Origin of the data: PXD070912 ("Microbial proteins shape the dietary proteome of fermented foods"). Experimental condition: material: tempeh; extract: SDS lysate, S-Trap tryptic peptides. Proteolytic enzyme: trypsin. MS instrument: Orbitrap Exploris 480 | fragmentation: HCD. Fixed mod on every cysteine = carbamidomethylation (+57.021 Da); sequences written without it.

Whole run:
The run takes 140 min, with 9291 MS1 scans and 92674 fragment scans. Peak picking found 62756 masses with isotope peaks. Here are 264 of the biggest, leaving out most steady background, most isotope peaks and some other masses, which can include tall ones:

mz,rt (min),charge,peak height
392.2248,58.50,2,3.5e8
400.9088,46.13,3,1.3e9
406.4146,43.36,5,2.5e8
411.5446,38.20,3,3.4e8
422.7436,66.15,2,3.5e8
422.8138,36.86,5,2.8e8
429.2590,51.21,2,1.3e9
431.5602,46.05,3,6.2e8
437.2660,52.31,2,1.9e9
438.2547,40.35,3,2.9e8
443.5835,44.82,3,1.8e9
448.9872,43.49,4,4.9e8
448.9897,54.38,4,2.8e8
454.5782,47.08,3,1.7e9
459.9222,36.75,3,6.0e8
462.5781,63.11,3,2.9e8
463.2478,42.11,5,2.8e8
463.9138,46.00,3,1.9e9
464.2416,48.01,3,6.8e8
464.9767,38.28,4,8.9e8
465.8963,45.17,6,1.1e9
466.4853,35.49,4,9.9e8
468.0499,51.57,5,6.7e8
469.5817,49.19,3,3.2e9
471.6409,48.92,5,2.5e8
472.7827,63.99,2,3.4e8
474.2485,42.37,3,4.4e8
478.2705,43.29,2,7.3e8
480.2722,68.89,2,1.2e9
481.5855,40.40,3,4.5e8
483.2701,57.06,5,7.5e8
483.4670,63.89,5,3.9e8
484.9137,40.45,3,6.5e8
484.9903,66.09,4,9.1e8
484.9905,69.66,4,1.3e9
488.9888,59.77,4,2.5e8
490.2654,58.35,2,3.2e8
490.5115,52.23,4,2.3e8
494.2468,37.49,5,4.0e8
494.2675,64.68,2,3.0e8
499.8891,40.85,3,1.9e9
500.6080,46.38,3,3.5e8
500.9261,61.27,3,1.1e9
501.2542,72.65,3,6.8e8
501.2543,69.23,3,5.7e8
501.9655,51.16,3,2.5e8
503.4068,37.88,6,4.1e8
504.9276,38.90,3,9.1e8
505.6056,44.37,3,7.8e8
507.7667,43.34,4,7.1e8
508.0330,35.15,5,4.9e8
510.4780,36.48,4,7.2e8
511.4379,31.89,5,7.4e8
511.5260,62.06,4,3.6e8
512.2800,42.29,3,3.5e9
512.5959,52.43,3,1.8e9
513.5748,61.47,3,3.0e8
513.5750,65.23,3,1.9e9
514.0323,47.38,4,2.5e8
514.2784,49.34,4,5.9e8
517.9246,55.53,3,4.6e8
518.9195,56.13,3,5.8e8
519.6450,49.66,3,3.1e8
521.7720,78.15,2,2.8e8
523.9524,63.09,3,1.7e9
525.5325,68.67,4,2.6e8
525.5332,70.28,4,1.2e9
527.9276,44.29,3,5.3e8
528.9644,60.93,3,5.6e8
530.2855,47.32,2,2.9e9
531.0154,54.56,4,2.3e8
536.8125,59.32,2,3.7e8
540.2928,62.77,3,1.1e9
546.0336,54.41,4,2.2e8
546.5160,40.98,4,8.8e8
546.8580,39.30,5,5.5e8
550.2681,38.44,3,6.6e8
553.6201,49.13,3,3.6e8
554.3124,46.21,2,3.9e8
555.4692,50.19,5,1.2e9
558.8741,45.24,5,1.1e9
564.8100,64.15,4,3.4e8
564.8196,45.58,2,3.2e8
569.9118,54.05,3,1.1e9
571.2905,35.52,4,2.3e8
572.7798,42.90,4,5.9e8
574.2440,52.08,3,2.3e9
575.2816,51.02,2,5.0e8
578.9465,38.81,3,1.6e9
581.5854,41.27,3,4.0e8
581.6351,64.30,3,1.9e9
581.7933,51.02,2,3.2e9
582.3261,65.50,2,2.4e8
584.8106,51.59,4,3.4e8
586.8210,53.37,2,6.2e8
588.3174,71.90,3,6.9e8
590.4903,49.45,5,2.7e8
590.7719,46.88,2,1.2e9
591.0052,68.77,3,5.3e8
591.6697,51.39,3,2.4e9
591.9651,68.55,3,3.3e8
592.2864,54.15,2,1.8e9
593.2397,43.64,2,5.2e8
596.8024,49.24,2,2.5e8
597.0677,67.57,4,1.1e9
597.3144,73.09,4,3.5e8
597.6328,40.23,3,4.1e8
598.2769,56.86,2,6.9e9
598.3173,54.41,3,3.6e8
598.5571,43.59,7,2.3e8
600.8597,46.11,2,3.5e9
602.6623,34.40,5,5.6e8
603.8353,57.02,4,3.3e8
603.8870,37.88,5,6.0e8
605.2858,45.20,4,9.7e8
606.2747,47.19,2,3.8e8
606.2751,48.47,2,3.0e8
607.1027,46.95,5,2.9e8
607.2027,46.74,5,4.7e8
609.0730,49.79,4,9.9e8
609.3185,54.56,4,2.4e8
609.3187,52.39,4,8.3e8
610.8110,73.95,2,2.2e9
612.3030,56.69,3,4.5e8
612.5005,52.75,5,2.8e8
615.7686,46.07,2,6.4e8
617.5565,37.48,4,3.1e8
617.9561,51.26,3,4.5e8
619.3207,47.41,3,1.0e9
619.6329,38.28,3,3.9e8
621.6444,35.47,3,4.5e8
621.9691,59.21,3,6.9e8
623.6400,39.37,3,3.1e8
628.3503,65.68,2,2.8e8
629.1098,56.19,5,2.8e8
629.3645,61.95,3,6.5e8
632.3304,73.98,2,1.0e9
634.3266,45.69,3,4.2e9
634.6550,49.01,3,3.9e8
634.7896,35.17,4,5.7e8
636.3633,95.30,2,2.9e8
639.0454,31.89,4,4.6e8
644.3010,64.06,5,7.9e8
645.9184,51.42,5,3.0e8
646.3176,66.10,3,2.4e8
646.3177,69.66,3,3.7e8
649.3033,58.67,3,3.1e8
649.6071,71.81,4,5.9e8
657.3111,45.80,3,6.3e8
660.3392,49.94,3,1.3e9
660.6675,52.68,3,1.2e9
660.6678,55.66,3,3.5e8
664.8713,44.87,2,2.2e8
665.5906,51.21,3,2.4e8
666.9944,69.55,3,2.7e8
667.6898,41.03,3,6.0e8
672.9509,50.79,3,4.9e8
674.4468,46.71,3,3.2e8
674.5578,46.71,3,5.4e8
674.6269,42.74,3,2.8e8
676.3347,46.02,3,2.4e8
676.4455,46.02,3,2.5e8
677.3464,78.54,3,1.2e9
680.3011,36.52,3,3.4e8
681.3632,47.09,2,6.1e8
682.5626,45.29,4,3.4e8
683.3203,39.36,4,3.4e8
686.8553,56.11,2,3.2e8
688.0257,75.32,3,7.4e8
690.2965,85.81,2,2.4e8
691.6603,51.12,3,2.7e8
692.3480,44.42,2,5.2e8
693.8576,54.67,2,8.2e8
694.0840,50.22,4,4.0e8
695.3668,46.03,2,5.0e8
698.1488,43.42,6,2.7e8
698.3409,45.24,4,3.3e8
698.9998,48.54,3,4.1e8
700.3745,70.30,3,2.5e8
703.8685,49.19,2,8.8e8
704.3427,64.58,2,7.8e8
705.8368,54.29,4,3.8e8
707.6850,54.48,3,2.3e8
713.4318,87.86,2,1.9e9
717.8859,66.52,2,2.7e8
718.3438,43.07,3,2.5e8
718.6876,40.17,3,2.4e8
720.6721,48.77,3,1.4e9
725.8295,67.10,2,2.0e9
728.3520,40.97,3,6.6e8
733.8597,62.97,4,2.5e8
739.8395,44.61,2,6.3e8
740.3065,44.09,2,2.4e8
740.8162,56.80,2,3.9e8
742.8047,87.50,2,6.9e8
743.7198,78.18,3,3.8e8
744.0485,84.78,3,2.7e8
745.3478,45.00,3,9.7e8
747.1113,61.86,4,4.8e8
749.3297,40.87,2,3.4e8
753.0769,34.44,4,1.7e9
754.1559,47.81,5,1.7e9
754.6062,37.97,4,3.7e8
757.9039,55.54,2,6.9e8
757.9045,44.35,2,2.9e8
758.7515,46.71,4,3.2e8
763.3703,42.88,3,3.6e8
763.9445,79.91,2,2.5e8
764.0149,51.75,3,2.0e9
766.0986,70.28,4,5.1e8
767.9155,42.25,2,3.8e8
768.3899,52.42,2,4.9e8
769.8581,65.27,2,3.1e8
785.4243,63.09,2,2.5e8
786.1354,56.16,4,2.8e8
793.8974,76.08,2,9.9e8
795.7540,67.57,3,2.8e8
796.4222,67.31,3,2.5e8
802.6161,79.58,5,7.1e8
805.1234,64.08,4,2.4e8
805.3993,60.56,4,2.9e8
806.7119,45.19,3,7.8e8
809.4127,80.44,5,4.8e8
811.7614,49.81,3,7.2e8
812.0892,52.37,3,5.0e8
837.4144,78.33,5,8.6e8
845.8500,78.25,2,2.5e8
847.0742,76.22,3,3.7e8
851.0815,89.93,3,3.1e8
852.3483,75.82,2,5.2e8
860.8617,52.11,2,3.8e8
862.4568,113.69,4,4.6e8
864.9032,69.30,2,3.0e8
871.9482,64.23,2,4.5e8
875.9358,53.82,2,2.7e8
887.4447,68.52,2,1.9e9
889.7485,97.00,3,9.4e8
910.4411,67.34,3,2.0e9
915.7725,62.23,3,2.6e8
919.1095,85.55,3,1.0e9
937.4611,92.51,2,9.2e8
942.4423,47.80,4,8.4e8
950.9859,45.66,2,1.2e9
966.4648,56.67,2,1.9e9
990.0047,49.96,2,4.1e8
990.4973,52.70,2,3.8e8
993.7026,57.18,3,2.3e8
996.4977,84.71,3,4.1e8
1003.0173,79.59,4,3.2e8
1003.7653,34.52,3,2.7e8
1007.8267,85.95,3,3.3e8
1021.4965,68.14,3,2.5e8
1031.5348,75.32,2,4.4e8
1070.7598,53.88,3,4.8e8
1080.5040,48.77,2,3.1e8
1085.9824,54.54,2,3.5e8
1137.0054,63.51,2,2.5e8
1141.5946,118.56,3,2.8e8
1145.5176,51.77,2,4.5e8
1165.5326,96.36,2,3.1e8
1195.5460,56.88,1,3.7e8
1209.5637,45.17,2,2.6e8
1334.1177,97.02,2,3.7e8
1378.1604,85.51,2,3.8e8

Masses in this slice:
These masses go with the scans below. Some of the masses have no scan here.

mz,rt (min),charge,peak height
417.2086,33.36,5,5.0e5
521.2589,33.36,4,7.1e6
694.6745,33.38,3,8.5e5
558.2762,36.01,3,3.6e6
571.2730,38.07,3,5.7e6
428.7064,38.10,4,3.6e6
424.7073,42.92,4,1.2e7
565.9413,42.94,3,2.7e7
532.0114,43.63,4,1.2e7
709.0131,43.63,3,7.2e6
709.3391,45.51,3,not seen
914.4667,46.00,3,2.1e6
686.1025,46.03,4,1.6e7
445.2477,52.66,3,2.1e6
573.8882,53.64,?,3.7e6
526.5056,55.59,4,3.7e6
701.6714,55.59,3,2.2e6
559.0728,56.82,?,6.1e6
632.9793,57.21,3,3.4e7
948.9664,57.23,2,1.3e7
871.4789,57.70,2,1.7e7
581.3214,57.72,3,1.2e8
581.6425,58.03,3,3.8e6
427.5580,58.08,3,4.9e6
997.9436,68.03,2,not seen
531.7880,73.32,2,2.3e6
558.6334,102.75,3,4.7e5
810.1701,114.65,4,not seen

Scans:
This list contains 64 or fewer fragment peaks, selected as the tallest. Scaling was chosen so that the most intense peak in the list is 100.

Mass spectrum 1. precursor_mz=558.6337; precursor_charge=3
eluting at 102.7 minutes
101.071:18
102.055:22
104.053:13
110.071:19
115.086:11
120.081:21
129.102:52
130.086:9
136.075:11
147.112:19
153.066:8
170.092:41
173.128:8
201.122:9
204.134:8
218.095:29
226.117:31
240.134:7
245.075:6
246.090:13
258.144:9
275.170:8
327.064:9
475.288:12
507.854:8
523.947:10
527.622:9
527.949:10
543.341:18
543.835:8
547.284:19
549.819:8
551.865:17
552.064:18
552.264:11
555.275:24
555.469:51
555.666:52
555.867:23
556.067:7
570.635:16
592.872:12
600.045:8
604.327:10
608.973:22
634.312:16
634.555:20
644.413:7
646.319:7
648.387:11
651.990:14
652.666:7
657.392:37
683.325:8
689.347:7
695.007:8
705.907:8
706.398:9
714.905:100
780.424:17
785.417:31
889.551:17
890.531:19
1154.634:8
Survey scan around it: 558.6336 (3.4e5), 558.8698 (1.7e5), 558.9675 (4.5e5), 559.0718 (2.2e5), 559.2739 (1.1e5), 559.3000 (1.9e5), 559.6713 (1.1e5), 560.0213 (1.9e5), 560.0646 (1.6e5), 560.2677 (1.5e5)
First choice: NMDEVLRVIESLQK, probability 99%
Marked peaks:
| m/z | ion |
|---|---|
| 101.071 | imm Q |
| 102.055 | imm E |
| 104.053 | imm M |
| 129.102 | y1-H2O |
| 130.086 | y1-NH3 |
| 147.112 | y1 |
| 218.095 | a2 |
| 246.090 | b2 |
| 258.144 | y2-NH3 |
| 275.170 | y2 |
| 475.288 | y4 |
| 543.341 | y9++ |
| 592.872 | y10++ |
| 604.327 | y5 |
| 648.387 | y11-H2O++ |
| 657.392 | y11++ |
| 705.907 | y12-H2O++ |
| 706.398 | y12-NH3++ |
| 714.905 | y12++ |
| 780.424 | y13++ |

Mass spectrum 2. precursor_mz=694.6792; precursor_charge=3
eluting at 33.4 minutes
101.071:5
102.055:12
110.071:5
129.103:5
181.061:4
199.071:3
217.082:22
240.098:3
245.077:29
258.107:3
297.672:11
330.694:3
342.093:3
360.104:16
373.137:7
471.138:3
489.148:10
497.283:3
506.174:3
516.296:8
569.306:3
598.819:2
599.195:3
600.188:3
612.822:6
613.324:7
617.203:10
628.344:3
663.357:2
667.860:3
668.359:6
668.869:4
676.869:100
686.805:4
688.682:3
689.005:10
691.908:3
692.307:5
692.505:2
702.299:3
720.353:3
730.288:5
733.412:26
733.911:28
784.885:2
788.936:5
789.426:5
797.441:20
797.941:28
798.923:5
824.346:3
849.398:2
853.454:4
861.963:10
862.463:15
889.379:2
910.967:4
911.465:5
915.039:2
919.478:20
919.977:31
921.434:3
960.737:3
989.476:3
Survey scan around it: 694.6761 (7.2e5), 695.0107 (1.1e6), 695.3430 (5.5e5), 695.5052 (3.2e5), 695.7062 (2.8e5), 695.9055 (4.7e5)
First choice: DEDEQIPSHPPRRPSHGK, probability 90%
Marked peaks:
| m/z | ion |
|---|---|
| 101.071 | imm Q |
| 102.055 | imm E |
| 110.071 | imm H |
| 129.103 | y1-H2O |
| 217.082 | a2 |
| 240.098 | int. EQ-H2O |
| 245.077 | b2 |
| 258.107 | int. EQ |
| 342.093 | b3-H2O |
| 360.104 | b3 |
| 373.137 | int. DEQ |
| 471.138 | b4-H2O |
| 489.148 | b4 |
| 516.296 | y9++ |
| 599.195 | b5-H2O |
| 613.324 | y16+++ |
| 617.203 | b5 |
| 628.344 | y11++ |
| 667.860 | y12-H2O++ |
| 668.359 | y12-NH3++ |
| 676.869 | y12++ |
| 689.005 | precursor-NH3+++ |
| 702.299 | a6 |
| 730.288 | b6 |
| 733.412 | y13++ |
| 733.911 | y13++ isotope |
| 797.441 | y14++ |
| 797.941 | y14++ isotope |
| 853.454 | y15-NH3++ |
| 861.963 | y15++ |
| 862.463 | y15++ isotope |
| 910.967 | y16-NH3++ |
| 911.465 | y16-NH3++ isotope |
| 919.478 | y16++ |
| 919.977 | y16++ isotope |

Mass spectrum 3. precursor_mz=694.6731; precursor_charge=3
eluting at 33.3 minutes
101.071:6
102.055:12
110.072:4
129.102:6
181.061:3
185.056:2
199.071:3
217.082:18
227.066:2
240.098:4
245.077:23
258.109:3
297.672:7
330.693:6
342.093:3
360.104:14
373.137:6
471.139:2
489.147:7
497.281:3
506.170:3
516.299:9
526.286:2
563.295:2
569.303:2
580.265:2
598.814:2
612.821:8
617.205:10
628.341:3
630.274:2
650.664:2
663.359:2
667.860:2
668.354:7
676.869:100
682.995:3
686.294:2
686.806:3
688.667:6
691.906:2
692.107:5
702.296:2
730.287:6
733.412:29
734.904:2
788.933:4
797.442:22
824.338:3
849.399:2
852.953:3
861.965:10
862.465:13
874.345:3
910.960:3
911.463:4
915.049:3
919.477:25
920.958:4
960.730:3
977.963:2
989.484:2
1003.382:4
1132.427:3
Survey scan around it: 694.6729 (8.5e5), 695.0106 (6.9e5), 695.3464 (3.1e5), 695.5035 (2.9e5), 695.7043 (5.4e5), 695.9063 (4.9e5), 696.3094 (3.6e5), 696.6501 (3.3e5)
The same precursor as scan 2 and at about the same time. Recurring here: scan 2's b6, y9++, y11++, y12++, y13++, y14++, y15++ and y16++.
First choice: DEDEQIPSHPPRRPSHGK, probability 90%
Marked peaks:
| m/z | ion |
|---|---|
| 101.071 | imm Q |
| 102.055 | imm E |
| 110.072 | imm H |
| 129.102 | y1-H2O |
| 217.082 | a2 |
| 227.066 | b2-H2O |
| 240.098 | int. EQ-H2O |
| 245.077 | b2 |
| 258.109 | int. EQ |
| 342.093 | b3-H2O |
| 360.104 | b3 |
| 373.137 | int. DEQ |
| 471.139 | b4-H2O |
| 489.147 | b4 |
| 516.299 | y9++ |
| 617.205 | b5 |
| 628.341 | y11++ |
| 667.860 | y12-H2O++ |
| 668.354 | y12-NH3++ |
| 676.869 | y12++ |
| 688.667 | precursor-H2O+++ |
| 702.296 | a6 |
| 730.287 | b6 |
| 733.412 | y13++ |
| 788.933 | y14-NH3++ |
| 797.442 | y14++ |
| 852.953 | y15-H2O++ |
| 861.965 | y15++ |
| 862.465 | y15++ isotope |
| 910.960 | y16-NH3++ |
| 911.463 | y16-NH3++ isotope |
| 919.477 | y16++ |

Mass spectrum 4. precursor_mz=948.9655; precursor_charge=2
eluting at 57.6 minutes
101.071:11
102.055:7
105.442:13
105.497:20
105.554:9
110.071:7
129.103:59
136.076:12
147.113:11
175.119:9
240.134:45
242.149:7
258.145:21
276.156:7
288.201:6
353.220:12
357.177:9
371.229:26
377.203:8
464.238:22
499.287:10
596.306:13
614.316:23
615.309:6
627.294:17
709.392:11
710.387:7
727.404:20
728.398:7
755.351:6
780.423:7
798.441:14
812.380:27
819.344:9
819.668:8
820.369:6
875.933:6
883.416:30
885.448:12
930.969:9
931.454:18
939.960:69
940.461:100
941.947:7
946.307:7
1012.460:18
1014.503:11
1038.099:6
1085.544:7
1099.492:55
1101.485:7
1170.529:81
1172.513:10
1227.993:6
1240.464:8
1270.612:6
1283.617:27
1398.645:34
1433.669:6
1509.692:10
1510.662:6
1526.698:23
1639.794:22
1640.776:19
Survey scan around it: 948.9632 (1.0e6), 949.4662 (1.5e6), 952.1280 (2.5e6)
First choice: EKLQDIASEAGQYSTEK, probability 99%
Marked peaks:
| m/z | ion |
|---|---|
| 101.071 | imm Q |
| 102.055 | a1 |
| 129.103 | y1-H2O |
| 136.076 | imm Y |
| 147.113 | y1 |
| 240.134 | b2-H2O |
| 242.149 | int. LQ |
| 258.145 | b2 |
| 276.156 | y2 |
| 353.220 | b3-H2O |
| 357.177 | int. LQD |
| 371.229 | b3 |
| 377.203 | y3 |
| 464.238 | y4 |
| 499.287 | b4 |
| 596.306 | b5-H2O |
| 614.316 | b5 |
| 627.294 | y5 |
| 709.392 | b6-H2O |
| 727.404 | b6 |
| 755.351 | y6 |
| 780.423 | b7-H2O |
| 798.441 | b7 |
| 812.380 | y7 |
| 875.933 | y16-NH3++ |
| 883.416 | y8 |
| 939.960 | precursor-H2O++ |
| 940.461 | precursor-NH3++ |
| 1012.460 | y9 |
| 1014.503 | b9 |
| 1085.544 | b10 |
| 1099.492 | y10 |
| 1170.529 | y11 |
| 1270.612 | b12 |
| 1283.617 | y12 |
| 1398.645 | y13 |
| 1433.669 | b13 |
| 1509.692 | y14-NH3 |
| 1526.698 | y14 |
| 1639.794 | y15 |

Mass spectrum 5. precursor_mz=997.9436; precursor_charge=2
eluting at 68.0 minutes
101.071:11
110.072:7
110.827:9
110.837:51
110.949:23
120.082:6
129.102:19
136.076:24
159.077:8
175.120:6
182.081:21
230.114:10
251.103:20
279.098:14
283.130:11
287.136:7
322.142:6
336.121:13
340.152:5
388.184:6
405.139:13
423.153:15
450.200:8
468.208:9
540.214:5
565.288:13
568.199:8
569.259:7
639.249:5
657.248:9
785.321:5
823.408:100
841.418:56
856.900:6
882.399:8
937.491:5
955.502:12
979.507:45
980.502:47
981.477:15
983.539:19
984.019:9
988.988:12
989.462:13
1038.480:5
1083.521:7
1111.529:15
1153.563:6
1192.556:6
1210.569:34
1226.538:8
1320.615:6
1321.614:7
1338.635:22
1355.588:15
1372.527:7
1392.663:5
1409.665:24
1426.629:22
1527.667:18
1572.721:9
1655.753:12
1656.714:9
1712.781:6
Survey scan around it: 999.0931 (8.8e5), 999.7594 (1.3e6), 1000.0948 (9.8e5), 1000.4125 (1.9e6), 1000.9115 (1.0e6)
First choice: DYGSYAQGRIN(deam)EATQGTY, probability 99%
Marked peaks:
| m/z | ion |
|---|---|
| 101.071 | imm Q |
| 136.076 | imm Y |
| 159.077 | int. GT |
| 182.081 | y1 |
| 230.114 | int. TQ |
| 251.103 | a2 |
| 279.098 | b2 |
| 283.130 | y2 |
| 287.136 | int. TQG |
| 322.142 | y3-H2O |
| 336.121 | b3 |
| 340.152 | y3 |
| 388.184 | int. TQGT |
| 405.139 | b4-H2O |
| 423.153 | b4 |
| 450.200 | y4-H2O |
| 468.208 | y4 |
| 568.199 | b5-H2O |
| 569.259 | y5 |
| 639.249 | b6-H2O |
| 657.248 | b6 |
| 785.321 | b7 |
| 1083.521 | a10 |
| 1111.529 | b10 |
| 1153.563 | y10 |
| 1192.556 | y11-H2O |
| 1210.569 | y11 |
| 1226.538 | b11 |
| 1320.615 | y12-H2O |
| 1321.614 | y12-NH3 |
| 1338.635 | y12 |
| 1355.588 | b12 |
| 1392.663 | y13-NH3 |
| 1409.665 | y13 |
| 1426.629 | b13 |
| 1527.667 | b14 |
| 1572.721 | y14 |
| 1655.753 | b15 |
| 1712.781 | b16 |

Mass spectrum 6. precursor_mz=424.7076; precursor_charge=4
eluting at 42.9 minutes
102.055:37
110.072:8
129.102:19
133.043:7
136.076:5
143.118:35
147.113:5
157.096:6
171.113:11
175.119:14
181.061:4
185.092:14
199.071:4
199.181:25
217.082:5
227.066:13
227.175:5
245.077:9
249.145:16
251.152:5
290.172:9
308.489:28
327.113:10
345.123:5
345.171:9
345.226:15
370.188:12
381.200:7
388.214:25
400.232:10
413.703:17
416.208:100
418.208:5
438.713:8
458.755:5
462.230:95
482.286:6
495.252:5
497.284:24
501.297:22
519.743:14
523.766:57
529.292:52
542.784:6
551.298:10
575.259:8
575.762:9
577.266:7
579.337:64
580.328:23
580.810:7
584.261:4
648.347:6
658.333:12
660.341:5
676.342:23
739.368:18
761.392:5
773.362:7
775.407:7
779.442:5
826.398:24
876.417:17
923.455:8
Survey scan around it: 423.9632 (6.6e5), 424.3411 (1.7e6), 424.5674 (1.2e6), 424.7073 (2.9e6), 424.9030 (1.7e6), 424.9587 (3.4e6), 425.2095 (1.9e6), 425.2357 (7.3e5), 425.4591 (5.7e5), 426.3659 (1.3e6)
First choice: RGMAIEDPSCPHGIR, probability 99%
Marked peaks:
| m/z | ion |
|---|---|
| 102.055 | imm E |
| 110.072 | imm H |
| 133.043 | imm C(cam) |
| 143.118 | int. GI-CO |
| 157.096 | int. PS-CO |
| 171.113 | int. GI |
| 175.119 | y1 |
| 185.092 | int. PS |
| 217.082 | int. ED-CO |
| 227.066 | int. ED-H2O |
| 245.077 | int. ED |
| 290.172 | y5++ |
| 308.489 | y8+++ |
| 327.113 | int. PSC-H2O |
| 345.123 | int. PSC |
| 345.171 | b3 |
| 345.226 | y3 |
| 370.188 | y6++ |
| 388.214 | a4 |
| 413.703 | y7++ |
| 416.208 | b4 |
| 462.230 | y8++ |
| 482.286 | y4 |
| 501.297 | a5 |
| 519.743 | y9++ |
| 529.292 | b5 |
| 575.259 | y10-H2O++ |
| 575.762 | y10-H2O++ isotope |
| 579.337 | y5 |
| 584.261 | y10++ |
| 658.333 | b6 |
| 739.368 | y6 |
| 773.362 | b7 |
| 826.398 | y7 |
| 923.455 | y8 |

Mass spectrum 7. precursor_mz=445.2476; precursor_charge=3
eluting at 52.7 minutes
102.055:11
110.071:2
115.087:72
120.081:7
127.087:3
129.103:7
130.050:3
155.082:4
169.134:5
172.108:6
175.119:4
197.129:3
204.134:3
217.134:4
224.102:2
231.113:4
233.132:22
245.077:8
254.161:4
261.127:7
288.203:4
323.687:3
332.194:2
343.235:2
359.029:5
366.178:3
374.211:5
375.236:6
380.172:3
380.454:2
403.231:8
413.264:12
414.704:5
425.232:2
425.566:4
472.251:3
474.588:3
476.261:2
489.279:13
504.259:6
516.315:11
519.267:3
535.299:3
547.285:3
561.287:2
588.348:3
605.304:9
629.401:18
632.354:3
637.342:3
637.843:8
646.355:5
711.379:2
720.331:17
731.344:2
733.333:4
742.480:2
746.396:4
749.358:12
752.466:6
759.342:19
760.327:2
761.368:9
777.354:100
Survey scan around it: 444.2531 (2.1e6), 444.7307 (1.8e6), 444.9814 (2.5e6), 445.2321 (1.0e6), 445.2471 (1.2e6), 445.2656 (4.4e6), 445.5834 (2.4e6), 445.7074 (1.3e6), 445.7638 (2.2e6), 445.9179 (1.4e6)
First choice: NPHIGINVNSIR, probability 90%
Marked peaks:
| m/z | ion |
|---|---|
| 110.071 | imm H |
| 175.119 | y1 |
| 288.203 | y2 |
| 375.236 | y3 |
| 472.251 | y4-NH3 |
| 489.279 | y4 |
| 519.267 | b5 |
| 588.348 | y5 |
| 632.354 | b6 |
| 746.396 | b7 |

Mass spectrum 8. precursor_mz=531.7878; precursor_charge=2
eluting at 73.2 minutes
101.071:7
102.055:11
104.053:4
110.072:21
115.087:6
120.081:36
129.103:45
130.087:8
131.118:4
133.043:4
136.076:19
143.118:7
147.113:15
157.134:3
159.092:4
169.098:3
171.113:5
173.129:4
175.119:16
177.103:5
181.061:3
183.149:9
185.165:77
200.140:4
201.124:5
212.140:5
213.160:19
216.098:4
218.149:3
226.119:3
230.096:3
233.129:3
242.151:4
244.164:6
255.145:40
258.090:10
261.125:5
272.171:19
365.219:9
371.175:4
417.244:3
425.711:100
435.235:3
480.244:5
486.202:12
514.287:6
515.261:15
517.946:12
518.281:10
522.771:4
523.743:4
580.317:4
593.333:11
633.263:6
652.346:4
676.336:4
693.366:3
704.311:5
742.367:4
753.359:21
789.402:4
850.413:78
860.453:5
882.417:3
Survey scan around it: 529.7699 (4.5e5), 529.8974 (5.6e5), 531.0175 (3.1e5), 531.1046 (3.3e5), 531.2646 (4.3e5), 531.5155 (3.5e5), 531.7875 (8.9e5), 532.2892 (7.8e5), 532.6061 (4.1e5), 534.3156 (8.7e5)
First choice: VIPCLDFAK, probability 99%
Marked peaks:
| m/z | ion |
|---|---|
| 120.081 | imm F |
| 129.103 | y1-H2O |
| 130.087 | y1-NH3 |
| 133.043 | imm C(cam) |
| 147.113 | y1 |
| 185.165 | a2 |
| 200.140 | y2-H2O |
| 201.124 | y2-NH3 |
| 213.160 | b2 |
| 218.149 | y2 |
| 230.096 | int. PC-CO |
| 258.090 | int. PC |
| 365.219 | y3 |
| 371.175 | int. IPC |
| 425.711 | y7++ |
| 480.244 | y4 |
| 486.202 | int. PCLD |
| 593.333 | y5 |
| 704.311 | int. PCLDFA |
| 753.359 | y6 |
| 850.413 | y7 |

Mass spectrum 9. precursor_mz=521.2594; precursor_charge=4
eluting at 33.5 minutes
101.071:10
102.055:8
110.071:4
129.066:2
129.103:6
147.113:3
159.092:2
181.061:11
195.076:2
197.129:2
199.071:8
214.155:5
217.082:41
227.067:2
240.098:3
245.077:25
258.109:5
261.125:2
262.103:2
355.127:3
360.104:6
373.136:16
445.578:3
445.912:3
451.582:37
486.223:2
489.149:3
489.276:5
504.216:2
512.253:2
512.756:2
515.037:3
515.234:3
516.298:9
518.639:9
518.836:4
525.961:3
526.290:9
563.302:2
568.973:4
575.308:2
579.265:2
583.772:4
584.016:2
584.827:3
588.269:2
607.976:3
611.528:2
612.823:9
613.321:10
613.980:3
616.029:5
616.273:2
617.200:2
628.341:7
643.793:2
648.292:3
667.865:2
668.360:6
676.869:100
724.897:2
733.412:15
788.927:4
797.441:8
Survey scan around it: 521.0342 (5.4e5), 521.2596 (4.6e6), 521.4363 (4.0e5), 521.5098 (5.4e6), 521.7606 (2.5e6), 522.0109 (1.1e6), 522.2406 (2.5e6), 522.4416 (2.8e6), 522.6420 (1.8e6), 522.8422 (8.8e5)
The same neutral mass as scan 2, in a different charge state and at about the same time. Recurring here: that scan's b4, b5, y9++, y11++, y12++, y13++, y14++ and y16+++.
First choice: DEDEQIPSHPPRRPSHGK, probability 99%
Marked peaks:
| m/z | ion |
|---|---|
| 101.071 | imm Q |
| 102.055 | imm E |
| 110.071 | imm H |
| 129.103 | y1-H2O |
| 147.113 | y1 |
| 217.082 | a2 |
| 227.067 | b2-H2O |
| 240.098 | int. EQ-H2O |
| 245.077 | b2 |
| 258.109 | int. EQ |
| 355.127 | int. DEQ-H2O |
| 360.104 | b3 |
| 373.136 | int. DEQ |
| 451.582 | y12+++ |
| 486.223 | int. DEQI |
| 489.149 | b4 |
| 489.276 | y13+++ |
| 516.298 | y9++ |
| 584.827 | y10++ |
| 613.321 | y16+++ |
| 617.200 | b5 |
| 628.341 | y11++ |
| 667.865 | y12-H2O++ |
| 668.360 | y12-NH3++ |
| 676.869 | y12++ |
| 724.897 | y13-NH3++ |
| 733.412 | y13++ |
| 788.927 | y14-NH3++ |
| 797.441 | y14++ |

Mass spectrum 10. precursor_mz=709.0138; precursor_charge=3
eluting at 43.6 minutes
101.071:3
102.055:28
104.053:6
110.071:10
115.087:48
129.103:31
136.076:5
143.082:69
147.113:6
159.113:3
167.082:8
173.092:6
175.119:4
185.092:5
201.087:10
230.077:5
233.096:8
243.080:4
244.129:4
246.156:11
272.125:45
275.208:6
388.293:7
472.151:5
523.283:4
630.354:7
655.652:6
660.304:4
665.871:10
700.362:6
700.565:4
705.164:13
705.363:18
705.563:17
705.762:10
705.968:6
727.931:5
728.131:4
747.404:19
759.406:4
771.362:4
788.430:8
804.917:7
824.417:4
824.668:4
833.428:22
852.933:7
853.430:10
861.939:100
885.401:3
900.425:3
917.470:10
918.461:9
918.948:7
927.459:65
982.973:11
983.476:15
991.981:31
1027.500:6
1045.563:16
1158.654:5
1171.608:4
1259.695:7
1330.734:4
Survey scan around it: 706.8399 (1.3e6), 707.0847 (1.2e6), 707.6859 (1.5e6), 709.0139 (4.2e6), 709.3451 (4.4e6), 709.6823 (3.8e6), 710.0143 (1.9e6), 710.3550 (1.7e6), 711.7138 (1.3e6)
First choice: AAEMGGDYATIKEGNNDLKK, probability 99%
Marked peaks:
| m/z | ion |
|---|---|
| 102.055 | imm E |
| 104.053 | imm M |
| 115.087 | a2 |
| 129.103 | y1-H2O |
| 136.076 | imm Y |
| 143.082 | b2 |
| 147.113 | y1 |
| 173.092 | int. AT |
| 201.087 | int. AE |
| 230.077 | int. ND |
| 244.129 | a3 |
| 272.125 | b3 |
| 275.208 | y2 |
| 388.293 | y3 |
| 523.283 | y9++ |
| 630.354 | y11++ |
| 660.304 | b13-H2O++ |
| 665.871 | y12++ |
| 747.404 | y13++ |
| 788.430 | y7 |
| 804.917 | y14++ |
| 824.417 | y15-H2O++ |
| 833.428 | y15++ |
| 852.933 | y16-H2O++ |
| 853.430 | y16-NH3++ |
| 861.939 | y16++ |
| 917.470 | y8 |
| 918.461 | y17-H2O++ |
| 918.948 | y17-NH3++ |
| 927.459 | y17++ |
| 982.973 | y18-H2O++ |
| 983.476 | y18-NH3++ |
| 991.981 | y18++ |
| 1027.500 | y19++ |
| 1045.563 | y9 |
| 1158.654 | y10 |
| 1259.695 | y11 |
| 1330.734 | y12 |

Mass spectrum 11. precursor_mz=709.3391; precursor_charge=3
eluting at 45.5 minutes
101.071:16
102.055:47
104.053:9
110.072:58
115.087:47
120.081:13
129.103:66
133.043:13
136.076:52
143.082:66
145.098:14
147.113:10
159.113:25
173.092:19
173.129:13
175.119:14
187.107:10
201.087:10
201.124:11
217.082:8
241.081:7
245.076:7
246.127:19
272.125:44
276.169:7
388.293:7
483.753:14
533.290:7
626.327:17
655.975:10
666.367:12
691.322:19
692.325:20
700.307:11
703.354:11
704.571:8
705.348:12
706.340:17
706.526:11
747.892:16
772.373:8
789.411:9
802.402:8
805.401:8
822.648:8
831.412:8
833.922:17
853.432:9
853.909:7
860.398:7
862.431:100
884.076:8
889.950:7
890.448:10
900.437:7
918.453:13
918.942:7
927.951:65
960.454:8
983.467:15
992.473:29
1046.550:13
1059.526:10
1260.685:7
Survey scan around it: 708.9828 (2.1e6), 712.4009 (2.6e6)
Against scan 10, this peptide measures about 0.98 Da heavier. The peaks in common include scan 10's b2, b3, y1 and y3. Shifted by that mass, divided by the ion's charge: scan 10's y7 to 789.411, y8 to 918.453, y9 to 1046.550, y11 to 1260.685, y12++ to 666.367.
First choice: AAEMGGDYATIKEGNN(deam)DLKK, probability 60%; alternatively AAEMGGDYATIKEGN(deam)NDLKK, probability 35%
Localization is not certain.
Marked peaks (first sequence):
| m/z | ion |
|---|---|
| 102.055 | imm E |
| 104.053 | imm M |
| 115.087 | a2 |
| 129.103 | y1-H2O |
| 136.076 | imm Y |
| 143.082 | b2 |
| 145.098 | int. AT-CO |
| 147.113 | y1 |
| 173.092 | int. AT |
| 201.087 | int. AE |
| 272.125 | b3 |
| 388.293 | y3 |
| 666.367 | y12++ |
| 747.892 | y13++ |
| 789.411 | y7 |
| 805.401 | y14++ |
| 833.922 | y15++ |
| 853.432 | y16-H2O++ |
| 853.909 | y16-NH3++ |
| 862.431 | y16++ |
| 900.437 | y8-H2O |
| 918.453 | y8 |
| 918.942 | y17-H2O++ |
| 927.951 | y17++ |
| 983.467 | y18-H2O++ |
| 992.473 | y18++ |
| 1046.550 | y9 |
| 1260.685 | y11 |

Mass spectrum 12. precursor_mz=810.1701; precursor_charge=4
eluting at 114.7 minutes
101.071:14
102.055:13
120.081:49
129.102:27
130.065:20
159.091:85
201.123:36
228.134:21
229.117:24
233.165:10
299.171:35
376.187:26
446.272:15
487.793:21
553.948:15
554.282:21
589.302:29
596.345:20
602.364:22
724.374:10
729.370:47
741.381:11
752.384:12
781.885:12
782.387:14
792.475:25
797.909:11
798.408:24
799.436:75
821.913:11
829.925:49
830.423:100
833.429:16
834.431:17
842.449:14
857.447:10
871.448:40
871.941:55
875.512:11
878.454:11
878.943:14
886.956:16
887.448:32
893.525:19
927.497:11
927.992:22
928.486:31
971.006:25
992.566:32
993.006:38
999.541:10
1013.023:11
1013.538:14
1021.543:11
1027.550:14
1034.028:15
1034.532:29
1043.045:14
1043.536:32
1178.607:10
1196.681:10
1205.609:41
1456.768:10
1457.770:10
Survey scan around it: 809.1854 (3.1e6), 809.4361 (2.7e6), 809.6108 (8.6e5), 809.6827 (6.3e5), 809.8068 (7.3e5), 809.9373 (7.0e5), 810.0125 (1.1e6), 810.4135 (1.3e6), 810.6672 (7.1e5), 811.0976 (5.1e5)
First choice: (ac)-AAAARPLVTVQALDGDMATDASATVPIPDVMK, probability 60%
Marked peaks:
| m/z | ion |
|---|---|
| 101.071 | imm Q |
| 129.102 | y1-H2O |
| 228.134 | a3 |
| 487.793 | b10-H2O++ |
| 589.302 | y5 |
| 596.345 | b12++ |
| 792.475 | b8 |
| 799.436 | y7 |
| 875.512 | b9-H2O |
| 893.525 | b9 |
| 999.541 | y9 |
Further peaks fit a co-eluting peptide: LNALKPDNRIESEGGFIETWNPNNKPFQCAGVALSR [z=5] - b3 299.171, y4 446.272, y6 602.364, y8 833.429, y11 1205.609

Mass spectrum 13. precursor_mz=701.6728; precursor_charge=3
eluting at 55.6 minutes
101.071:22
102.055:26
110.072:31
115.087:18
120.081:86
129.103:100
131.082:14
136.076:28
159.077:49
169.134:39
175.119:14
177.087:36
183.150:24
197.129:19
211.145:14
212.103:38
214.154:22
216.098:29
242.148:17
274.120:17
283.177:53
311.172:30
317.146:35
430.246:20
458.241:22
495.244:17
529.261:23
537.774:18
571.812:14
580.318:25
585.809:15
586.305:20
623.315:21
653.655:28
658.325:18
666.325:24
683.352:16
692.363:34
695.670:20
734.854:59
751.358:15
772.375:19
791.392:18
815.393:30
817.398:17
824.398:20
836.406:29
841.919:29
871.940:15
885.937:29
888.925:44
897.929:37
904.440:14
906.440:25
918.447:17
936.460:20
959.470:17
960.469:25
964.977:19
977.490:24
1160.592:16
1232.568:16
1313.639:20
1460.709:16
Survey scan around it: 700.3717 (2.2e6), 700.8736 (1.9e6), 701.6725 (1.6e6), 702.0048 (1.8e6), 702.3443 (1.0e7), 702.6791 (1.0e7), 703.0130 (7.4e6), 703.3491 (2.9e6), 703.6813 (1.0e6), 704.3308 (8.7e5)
First choice: GSFETIHVQDATGHEFATR, probability 99%
Marked peaks:
| m/z | ion |
|---|---|
| 101.071 | imm Q |
| 102.055 | imm E |
| 110.072 | imm H |
| 120.081 | imm F |
| 175.119 | y1 |
| 274.120 | b3-H2O |
| 495.244 | y9++ |
| 623.315 | y5 |
| 653.655 | y17+++ |
| 666.325 | y12++ |
| 695.670 | precursor-H2O+++ |
| 734.854 | y13++ |
| 772.375 | b7 |
| 791.392 | y14++ |
| 817.398 | y7 |
| 841.919 | y15++ |
| 897.929 | y16-NH3++ |
| 906.440 | y16++ |
| 918.447 | y8 |
| 1232.568 | y11 |
| 1313.639 | y12-H2O |
Further peaks fit a co-eluting peptide: GGPVFGAGKDEDKQDLGVTGTG [z=3] - y2 177.087, b3 212.103, b4 311.172, b5 458.241, b7 586.305

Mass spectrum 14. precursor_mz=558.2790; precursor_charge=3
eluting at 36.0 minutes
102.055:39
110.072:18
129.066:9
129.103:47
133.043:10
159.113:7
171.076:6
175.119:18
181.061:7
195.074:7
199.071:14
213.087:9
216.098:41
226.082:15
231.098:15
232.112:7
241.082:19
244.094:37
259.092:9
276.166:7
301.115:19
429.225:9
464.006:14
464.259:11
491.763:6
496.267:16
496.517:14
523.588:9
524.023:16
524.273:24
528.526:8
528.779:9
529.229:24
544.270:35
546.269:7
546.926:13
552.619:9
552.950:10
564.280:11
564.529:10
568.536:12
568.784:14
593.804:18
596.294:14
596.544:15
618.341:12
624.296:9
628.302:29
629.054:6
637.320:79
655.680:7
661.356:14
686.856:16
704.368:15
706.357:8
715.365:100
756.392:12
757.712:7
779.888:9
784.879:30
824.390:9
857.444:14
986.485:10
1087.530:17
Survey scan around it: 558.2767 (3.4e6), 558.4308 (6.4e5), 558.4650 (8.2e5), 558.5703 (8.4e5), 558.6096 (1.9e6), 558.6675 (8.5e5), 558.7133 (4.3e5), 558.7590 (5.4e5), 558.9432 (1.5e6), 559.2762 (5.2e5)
First choice: NEGVSVTETKVGCHR, probability 90%
Marked peaks:
| m/z | ion |
|---|---|
| 102.055 | imm E |
| 110.072 | imm H |
| 133.043 | imm C(cam) |
| 175.119 | y1 |
| 213.087 | int. TE-H2O |
| 216.098 | a2 |
| 226.082 | b2-H2O |
| 231.098 | int. TE |
| 244.094 | b2 |
| 301.115 | b3 |
| 429.225 | y7++ |
| 529.229 | y4 |
| 544.270 | y9++ |
| 564.280 | b11-NH3++ |
| 593.804 | y10++ |
| 628.302 | y5 |
| 637.320 | y11++ |
| 686.856 | y12++ |
| 706.357 | y13-H2O++ |
| 715.365 | y13++ |
| 756.392 | y6 |
| 779.888 | y14++ |
| 857.444 | y7 |
| 986.485 | y8 |
| 1087.530 | y9 |

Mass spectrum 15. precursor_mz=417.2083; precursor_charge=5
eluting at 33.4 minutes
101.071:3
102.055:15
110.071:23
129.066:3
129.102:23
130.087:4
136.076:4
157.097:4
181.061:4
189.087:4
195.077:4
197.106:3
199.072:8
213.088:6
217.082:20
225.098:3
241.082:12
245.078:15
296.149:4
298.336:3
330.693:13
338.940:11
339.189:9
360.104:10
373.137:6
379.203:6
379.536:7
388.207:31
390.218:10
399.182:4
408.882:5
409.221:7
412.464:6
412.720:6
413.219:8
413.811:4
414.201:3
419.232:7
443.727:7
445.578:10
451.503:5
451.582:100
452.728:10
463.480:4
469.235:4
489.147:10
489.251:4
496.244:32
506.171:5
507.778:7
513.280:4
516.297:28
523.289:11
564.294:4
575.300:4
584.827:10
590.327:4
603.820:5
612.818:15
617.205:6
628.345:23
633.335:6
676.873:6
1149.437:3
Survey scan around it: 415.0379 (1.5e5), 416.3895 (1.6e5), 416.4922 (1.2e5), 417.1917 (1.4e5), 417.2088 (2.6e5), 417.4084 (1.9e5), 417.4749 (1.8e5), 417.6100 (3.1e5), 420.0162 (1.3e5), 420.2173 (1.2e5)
The same neutral mass as scan 9, in a different charge state and at about the same time. The peaks in common include that scan's b3, b4, b5, y9++, y10++, y11++, y12++ and y12+++.
First choice: DEDEQIPSHPPRRPSHGK, probability 90%
Marked peaks:
| m/z | ion |
|---|---|
| 101.071 | imm Q |
| 102.055 | imm E |
| 110.071 | imm H |
| 129.102 | y1-H2O |
| 130.087 | y1-NH3 |
| 217.082 | a2 |
| 225.098 | int. SH |
| 245.078 | b2 |
| 360.104 | b3 |
| 373.137 | int. DEQ |
| 390.218 | y10+++ |
| 413.811 | precursor-NH3^5 |
| 419.232 | y11+++ |
| 451.582 | y12+++ |
| 489.147 | b4 |
| 507.778 | y9-NH3++ |
| 516.297 | y9++ |
| 584.827 | y10++ |
| 617.205 | b5 |
| 628.345 | y11++ |
| 676.873 | y12++ |

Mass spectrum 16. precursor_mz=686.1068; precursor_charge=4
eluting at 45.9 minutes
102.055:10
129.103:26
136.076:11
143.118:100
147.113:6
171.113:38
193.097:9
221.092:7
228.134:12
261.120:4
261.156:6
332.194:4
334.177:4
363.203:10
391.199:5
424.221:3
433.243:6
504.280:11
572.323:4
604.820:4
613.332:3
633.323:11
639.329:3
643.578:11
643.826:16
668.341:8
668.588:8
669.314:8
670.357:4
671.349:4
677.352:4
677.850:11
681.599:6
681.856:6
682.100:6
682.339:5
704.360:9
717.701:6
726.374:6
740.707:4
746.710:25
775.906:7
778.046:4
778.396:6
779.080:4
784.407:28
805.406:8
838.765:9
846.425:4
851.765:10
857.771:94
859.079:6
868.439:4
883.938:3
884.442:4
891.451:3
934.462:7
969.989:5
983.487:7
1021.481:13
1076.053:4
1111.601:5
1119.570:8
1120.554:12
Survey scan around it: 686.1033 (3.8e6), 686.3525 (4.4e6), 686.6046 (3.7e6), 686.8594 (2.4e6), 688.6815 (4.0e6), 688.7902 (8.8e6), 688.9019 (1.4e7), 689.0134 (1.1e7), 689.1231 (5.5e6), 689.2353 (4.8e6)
First choice: AVGYLSGKTEETKEKVSETAEATANK, probability 99%
Marked peaks:
| m/z | ion |
|---|---|
| 102.055 | imm E |
| 129.103 | y1-H2O |
| 136.076 | imm Y |
| 143.118 | a2 |
| 147.113 | y1 |
| 171.113 | b2 |
| 193.097 | int. GY-CO |
| 221.092 | int. GY |
| 228.134 | b3 |
| 261.156 | y2 |
| 332.194 | y3 |
| 334.177 | int. GYL |
| 363.203 | a4 |
| 391.199 | b4 |
| 433.243 | y4 |
| 504.280 | b5 |
| 633.323 | y6 |
| 643.578 | y24++++ |
| 643.826 | y24++++ isotope |
| 668.341 | y25++++ |
| 668.588 | y25++++ isotope |
| 681.599 | precursor-H2O++++ |
| 681.856 | precursor-NH3++++ |
| 704.360 | y7 |
| 717.701 | y20+++ |
| 746.710 | b21+++ |
| 784.407 | y22+++ |
| 805.406 | y8 |
| 838.765 | y23+++ |
| 857.771 | y24+++ |
| 868.439 | y16++ |
| 934.462 | y9 |
| 983.487 | y18++ |
| 1021.481 | y10 |
| 1076.053 | y20++ |
| 1119.570 | b21++ |
| 1120.554 | y11 |

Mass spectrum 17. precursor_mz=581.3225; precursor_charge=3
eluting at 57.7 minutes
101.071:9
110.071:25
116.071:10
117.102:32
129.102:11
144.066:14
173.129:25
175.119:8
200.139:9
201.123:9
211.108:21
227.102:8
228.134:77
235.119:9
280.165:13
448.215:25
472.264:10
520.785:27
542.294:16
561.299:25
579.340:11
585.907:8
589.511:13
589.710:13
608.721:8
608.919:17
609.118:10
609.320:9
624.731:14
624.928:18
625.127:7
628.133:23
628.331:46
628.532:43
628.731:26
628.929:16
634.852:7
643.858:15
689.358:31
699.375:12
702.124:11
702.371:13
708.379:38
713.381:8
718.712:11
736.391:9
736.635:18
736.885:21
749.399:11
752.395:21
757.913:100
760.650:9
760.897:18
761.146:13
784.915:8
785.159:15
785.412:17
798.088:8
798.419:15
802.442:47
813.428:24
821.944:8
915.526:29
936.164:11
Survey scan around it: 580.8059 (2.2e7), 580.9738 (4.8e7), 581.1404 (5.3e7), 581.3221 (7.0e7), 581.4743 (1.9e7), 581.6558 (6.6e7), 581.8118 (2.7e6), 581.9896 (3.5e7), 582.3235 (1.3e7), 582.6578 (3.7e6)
First choice: VQVEENKILQISGER, probability 99%
Marked peaks:
| m/z | ion |
|---|---|
| 101.071 | imm Q |
| 173.129 | int. IS-CO |
| 175.119 | y1 |
| 200.139 | a2 |
| 201.123 | int. IS |
| 211.108 | b2-NH3 |
| 228.134 | b2 |
| 448.215 | y4 |
| 561.299 | y5 |
| 579.340 | y10++ |
| 634.852 | y11-H2O++ |
| 643.858 | y11++ |
| 689.358 | y6 |
| 699.375 | y12-H2O++ |
| 708.379 | y12++ |
| 749.399 | y13-NH3++ |
| 757.913 | y13++ |
| 785.412 | y7-NH3 |
| 802.442 | y7 |
| 813.428 | y14-NH3++ |
| 821.944 | y14++ |
| 915.526 | y8 |

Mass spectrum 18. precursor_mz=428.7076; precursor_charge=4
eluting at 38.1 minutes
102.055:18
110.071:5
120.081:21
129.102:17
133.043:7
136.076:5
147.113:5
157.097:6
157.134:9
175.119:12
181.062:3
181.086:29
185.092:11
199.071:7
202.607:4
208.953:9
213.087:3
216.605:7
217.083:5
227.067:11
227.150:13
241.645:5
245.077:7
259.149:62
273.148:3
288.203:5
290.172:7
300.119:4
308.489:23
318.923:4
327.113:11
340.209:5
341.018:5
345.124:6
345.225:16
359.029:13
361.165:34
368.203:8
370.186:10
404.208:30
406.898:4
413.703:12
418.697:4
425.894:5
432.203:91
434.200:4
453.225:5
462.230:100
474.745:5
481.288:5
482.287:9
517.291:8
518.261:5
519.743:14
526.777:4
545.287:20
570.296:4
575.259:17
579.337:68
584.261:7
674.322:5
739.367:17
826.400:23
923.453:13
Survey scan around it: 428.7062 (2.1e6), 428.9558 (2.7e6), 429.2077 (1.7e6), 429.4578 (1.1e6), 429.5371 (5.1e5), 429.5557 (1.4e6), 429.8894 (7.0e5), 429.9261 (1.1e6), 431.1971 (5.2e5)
Relative to scan 6, the neutral mass is about 16.00 Da heavier. Recurring here: scan 6's y6++, y7, y7++, y8, y8++, y8+++, y9++ and y10++. Moved by the same mass: scan 6's b3 to 361.165, b4 to 432.203, b5 to 545.287.
First choice: RGM(ox)AIEDPSCPHGIR, probability 99%
Marked peaks:
| m/z | ion |
|---|---|
| 102.055 | imm E |
| 110.071 | imm H |
| 133.043 | imm C(cam) |
| 157.097 | int. PS-CO |
| 175.119 | y1 |
| 181.086 | b3++ |
| 185.092 | int. PS |
| 213.087 | int. DP |
| 216.605 | b4++ |
| 217.083 | int. ED-CO |
| 227.067 | int. ED-H2O |
| 241.645 | y4++ |
| 245.077 | int. ED |
| 273.148 | b5++ |
| 288.203 | y2 |
| 290.172 | y5++ |
| 300.119 | int. DPS |
| 308.489 | y8+++ |
| 327.113 | int. PSC-H2O |
| 345.124 | int. PSC |
| 345.225 | y3 |
| 361.165 | b3 |
| 368.203 | b4-CH4SO |
| 370.186 | y6++ |
| 404.208 | a4 |
| 413.703 | y7++ |
| 432.203 | b4 |
| 453.225 | y8-H2O++ |
| 462.230 | y8++ |
| 481.288 | b5-CH4SO |
| 482.287 | y4 |
| 517.291 | a5 |
| 519.743 | y9++ |
| 545.287 | b5 |
| 575.259 | y10-H2O++ |
| 579.337 | y5 |
| 584.261 | y10++ |
| 739.367 | y6 |
| 826.400 | y7 |
| 923.453 | y8 |

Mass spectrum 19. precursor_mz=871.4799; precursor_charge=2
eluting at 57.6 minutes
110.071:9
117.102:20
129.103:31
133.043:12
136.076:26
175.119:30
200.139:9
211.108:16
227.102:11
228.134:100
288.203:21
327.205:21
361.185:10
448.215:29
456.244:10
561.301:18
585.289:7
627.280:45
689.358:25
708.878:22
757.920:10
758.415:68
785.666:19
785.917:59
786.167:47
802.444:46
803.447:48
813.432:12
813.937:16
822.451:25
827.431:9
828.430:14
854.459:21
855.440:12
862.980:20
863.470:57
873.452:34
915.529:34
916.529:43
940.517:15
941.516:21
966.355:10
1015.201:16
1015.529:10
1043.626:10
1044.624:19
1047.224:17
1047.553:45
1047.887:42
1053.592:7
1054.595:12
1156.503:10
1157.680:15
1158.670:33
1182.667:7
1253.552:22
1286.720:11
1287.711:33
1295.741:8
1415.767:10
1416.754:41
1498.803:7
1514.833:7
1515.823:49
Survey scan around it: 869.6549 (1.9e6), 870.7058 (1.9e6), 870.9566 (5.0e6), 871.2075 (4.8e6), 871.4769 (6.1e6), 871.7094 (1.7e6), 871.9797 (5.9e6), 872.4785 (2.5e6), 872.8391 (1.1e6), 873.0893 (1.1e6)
The same neutral mass as scan 17, in a different charge state and at about the same time. Shared peaks include scan 17's b2, y1, y4, y5, y6, y7, y8 and y13++.
First choice: VQVEENKILQISGER, probability 99%
Marked peaks:
| m/z | ion |
|---|---|
| 175.119 | y1 |
| 200.139 | a2 |
| 211.108 | b2-NH3 |
| 228.134 | b2 |
| 327.205 | b3 |
| 361.185 | y3 |
| 448.215 | y4 |
| 456.244 | b4 |
| 561.301 | y5 |
| 585.289 | b5 |
| 689.358 | y6 |
| 757.920 | y13++ |
| 802.444 | y7 |
| 803.447 | y7 isotope |
| 813.432 | y14-NH3++ |
| 813.937 | y14-NH3++ isotope |
| 827.431 | b7 |
| 915.529 | y8 |
| 940.517 | b8 |
| 1043.626 | y9 |
| 1053.592 | b9 |
| 1157.680 | y10 |
| 1286.720 | y11 |
| 1415.767 | y12 |
| 1514.833 | y13 |

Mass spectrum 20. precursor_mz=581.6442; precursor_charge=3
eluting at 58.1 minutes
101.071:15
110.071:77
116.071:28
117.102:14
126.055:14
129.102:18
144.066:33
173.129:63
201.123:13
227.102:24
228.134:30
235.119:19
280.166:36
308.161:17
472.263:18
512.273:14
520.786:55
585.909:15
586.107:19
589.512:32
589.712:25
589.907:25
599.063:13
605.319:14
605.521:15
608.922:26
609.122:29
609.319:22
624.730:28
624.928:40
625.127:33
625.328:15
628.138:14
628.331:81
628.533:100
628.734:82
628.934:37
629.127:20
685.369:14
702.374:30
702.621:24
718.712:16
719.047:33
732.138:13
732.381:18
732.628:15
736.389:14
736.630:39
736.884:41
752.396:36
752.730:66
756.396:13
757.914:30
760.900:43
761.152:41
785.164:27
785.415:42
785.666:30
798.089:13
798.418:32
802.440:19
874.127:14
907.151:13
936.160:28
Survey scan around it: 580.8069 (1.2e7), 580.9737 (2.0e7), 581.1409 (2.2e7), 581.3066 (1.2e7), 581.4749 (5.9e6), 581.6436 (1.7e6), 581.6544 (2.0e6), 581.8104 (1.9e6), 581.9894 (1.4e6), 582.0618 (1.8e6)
First choice: VQVEENKILQISGER at M+1, probability 20%; alternatively VQVEEN(deam)KILQISGER, probability 10%
Marked peaks (first sequence):
| m/z | ion |
|---|---|
| 101.071 | imm Q |
| 228.134 | b2 |
| 757.914 | y13++ |
| 785.415 | y7-NH3 |
| 802.440 | y7 |

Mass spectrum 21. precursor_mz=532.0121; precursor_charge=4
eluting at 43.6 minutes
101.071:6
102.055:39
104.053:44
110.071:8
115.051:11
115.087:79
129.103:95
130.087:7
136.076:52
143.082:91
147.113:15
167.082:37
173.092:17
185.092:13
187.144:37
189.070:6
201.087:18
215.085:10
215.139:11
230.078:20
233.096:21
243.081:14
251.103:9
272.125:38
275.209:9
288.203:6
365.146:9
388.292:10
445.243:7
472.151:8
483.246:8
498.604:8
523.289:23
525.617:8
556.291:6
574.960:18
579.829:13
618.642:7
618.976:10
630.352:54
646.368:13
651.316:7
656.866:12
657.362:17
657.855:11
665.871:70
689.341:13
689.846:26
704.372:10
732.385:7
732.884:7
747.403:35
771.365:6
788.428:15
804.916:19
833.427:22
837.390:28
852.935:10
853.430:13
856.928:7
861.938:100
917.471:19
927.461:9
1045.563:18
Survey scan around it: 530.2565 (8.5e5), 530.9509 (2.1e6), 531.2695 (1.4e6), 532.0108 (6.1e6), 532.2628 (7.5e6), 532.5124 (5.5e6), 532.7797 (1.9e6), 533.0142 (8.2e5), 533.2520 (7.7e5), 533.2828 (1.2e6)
The same neutral mass as scan 10, at another charge and at about the same time. The peaks in common include scan 10's y9++, y11++, y12++, y13++, y14++, y15++, y16++ and y17++.
First choice: AAEMGGDYATIKEGNNDLKK, probability 99%
Marked peaks:
| m/z | ion |
|---|---|
| 102.055 | imm E |
| 104.053 | imm M |
| 115.051 | int. GG |
| 115.087 | a2 |
| 129.103 | y1-H2O |
| 130.087 | y1-NH3 |
| 136.076 | imm Y |
| 143.082 | b2 |
| 147.113 | y1 |
| 173.092 | int. AT |
| 187.144 | int. TI-CO |
| 189.070 | int. MG |
| 201.087 | int. AE |
| 215.139 | int. TI |
| 230.078 | int. ND |
| 272.125 | b3 |
| 275.209 | y2 |
| 388.292 | y3 |
| 498.604 | y13+++ |
| 523.289 | y9++ |
| 574.960 | y16+++ |
| 579.829 | y10++ |
| 618.642 | y17+++ |
| 618.976 | y17+++ isotope |
| 630.352 | y11++ |
| 656.866 | y12-H2O++ |
| 657.362 | y12-NH3++ |
| 665.871 | y12++ |
| 747.403 | y13++ |
| 788.428 | y7 |
| 804.916 | y14++ |
| 833.427 | y15++ |
| 852.935 | y16-H2O++ |
| 853.430 | y16-NH3++ |
| 861.938 | y16++ |
| 917.471 | y8 |
| 927.461 | y17++ |
| 1045.563 | y9 |

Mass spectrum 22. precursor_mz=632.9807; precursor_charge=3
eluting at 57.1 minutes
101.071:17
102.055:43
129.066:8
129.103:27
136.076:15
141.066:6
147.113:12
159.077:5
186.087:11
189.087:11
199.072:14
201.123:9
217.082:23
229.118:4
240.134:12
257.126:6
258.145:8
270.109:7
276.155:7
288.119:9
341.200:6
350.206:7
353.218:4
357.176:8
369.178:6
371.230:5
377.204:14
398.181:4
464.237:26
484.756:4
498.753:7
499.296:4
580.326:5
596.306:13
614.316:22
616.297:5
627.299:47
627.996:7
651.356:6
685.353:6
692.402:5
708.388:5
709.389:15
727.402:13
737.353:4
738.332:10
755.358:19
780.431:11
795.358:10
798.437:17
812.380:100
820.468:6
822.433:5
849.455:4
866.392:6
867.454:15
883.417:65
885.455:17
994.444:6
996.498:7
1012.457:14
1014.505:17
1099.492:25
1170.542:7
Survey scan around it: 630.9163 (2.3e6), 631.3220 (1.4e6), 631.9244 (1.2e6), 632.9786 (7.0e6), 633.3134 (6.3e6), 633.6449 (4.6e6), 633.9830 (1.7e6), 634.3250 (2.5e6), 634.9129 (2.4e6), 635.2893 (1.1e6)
Same neutral mass as scan 4, in a different charge state and at about the same time. The peaks in common include that scan's y3, y4, y5, y6, y7, y8, y9 and y10.
First choice: EKLQDIASEAGQYSTEK, probability 99%
Marked peaks:
| m/z | ion |
|---|---|
| 101.071 | imm Q |
| 102.055 | a1 |
| 129.066 | int. AG |
| 129.103 | y1-H2O |
| 136.076 | imm Y |
| 141.066 | int. AS-H2O |
| 147.113 | y1 |
| 159.077 | int. AS |
| 186.087 | int. GQ |
| 189.087 | int. ST |
| 199.072 | int. SE-H2O |
| 201.123 | int. DI-CO |
| 217.082 | int. SE |
| 229.118 | int. DI |
| 240.134 | b2-H2O |
| 257.126 | int. AGQ |
| 258.145 | b2 |
| 270.109 | int. ASE-H2O |
| 276.155 | y2 |
| 288.119 | int. ASE |
| 353.218 | b3-H2O |
| 357.176 | int. LQD |
| 369.178 | y6-H2O++ |
| 371.230 | b3 |
| 377.204 | y3 |
| 398.181 | y7-NH3++ |
| 464.237 | y4 |
| 498.753 | b9-H2O++ |
| 596.306 | b5-H2O |
| 614.316 | b5 |
| 627.299 | y5 |
| 709.389 | b6-H2O |
| 727.402 | b6 |
| 737.353 | y6-H2O |
| 738.332 | y6-NH3 |
| 755.358 | y6 |
| 780.431 | b7-H2O |
| 795.358 | y7-NH3 |
| 798.437 | b7 |
| 812.380 | y7 |
| 866.392 | y8-NH3 |
| 867.454 | b8-H2O |
| 883.417 | y8 |
| 994.444 | y9-H2O |
| 996.498 | b9-H2O |
| 1012.457 | y9 |
| 1014.505 | b9 |
| 1099.492 | y10 |

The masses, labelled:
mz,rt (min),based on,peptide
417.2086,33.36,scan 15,DEDEQIPSHPPRRPSHGK
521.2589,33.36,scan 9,DEDEQIPSHPPRRPSHGK
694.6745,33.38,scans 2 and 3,DEDEQIPSHPPRRPSHGK
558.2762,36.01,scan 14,NEGVSVTETKVGCHR
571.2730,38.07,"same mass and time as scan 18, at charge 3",RGM(ox)AIEDPSCPHGIR
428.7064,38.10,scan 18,RGM(ox)AIEDPSCPHGIR
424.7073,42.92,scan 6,RGMAIEDPSCPHGIR
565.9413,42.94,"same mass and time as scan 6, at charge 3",RGMAIEDPSCPHGIR
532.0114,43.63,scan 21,AAEMGGDYATIKEGNNDLKK
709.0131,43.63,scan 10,AAEMGGDYATIKEGNNDLKK
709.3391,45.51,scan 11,AAEMGGDYATIKEGNN(deam)DLKK (site uncertain)
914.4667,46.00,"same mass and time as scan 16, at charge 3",AVGYLSGKTEETKEKVSETAEATANK
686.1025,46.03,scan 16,AVGYLSGKTEETKEKVSETAEATANK
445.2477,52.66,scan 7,NPHIGINVNSIR
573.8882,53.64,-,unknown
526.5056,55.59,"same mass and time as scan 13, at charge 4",GSFETIHVQDATGHEFATR
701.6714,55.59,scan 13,GSFETIHVQDATGHEFATR
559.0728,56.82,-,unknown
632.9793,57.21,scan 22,EKLQDIASEAGQYSTEK
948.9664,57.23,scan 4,EKLQDIASEAGQYSTEK
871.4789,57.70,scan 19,VQVEENKILQISGER
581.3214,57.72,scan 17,VQVEENKILQISGER
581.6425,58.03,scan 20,VQVEENKILQISGER at M+1 (only a guess)
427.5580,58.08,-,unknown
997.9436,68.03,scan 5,DYGSYAQGRIN(deam)EATQGTY
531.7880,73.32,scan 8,VIPCLDFAK
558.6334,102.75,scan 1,NMDEVLRVIESLQK
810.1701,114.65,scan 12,(ac)-AAAARPLVTVQALDGDMATDASATVPIPDVMK (uncertain)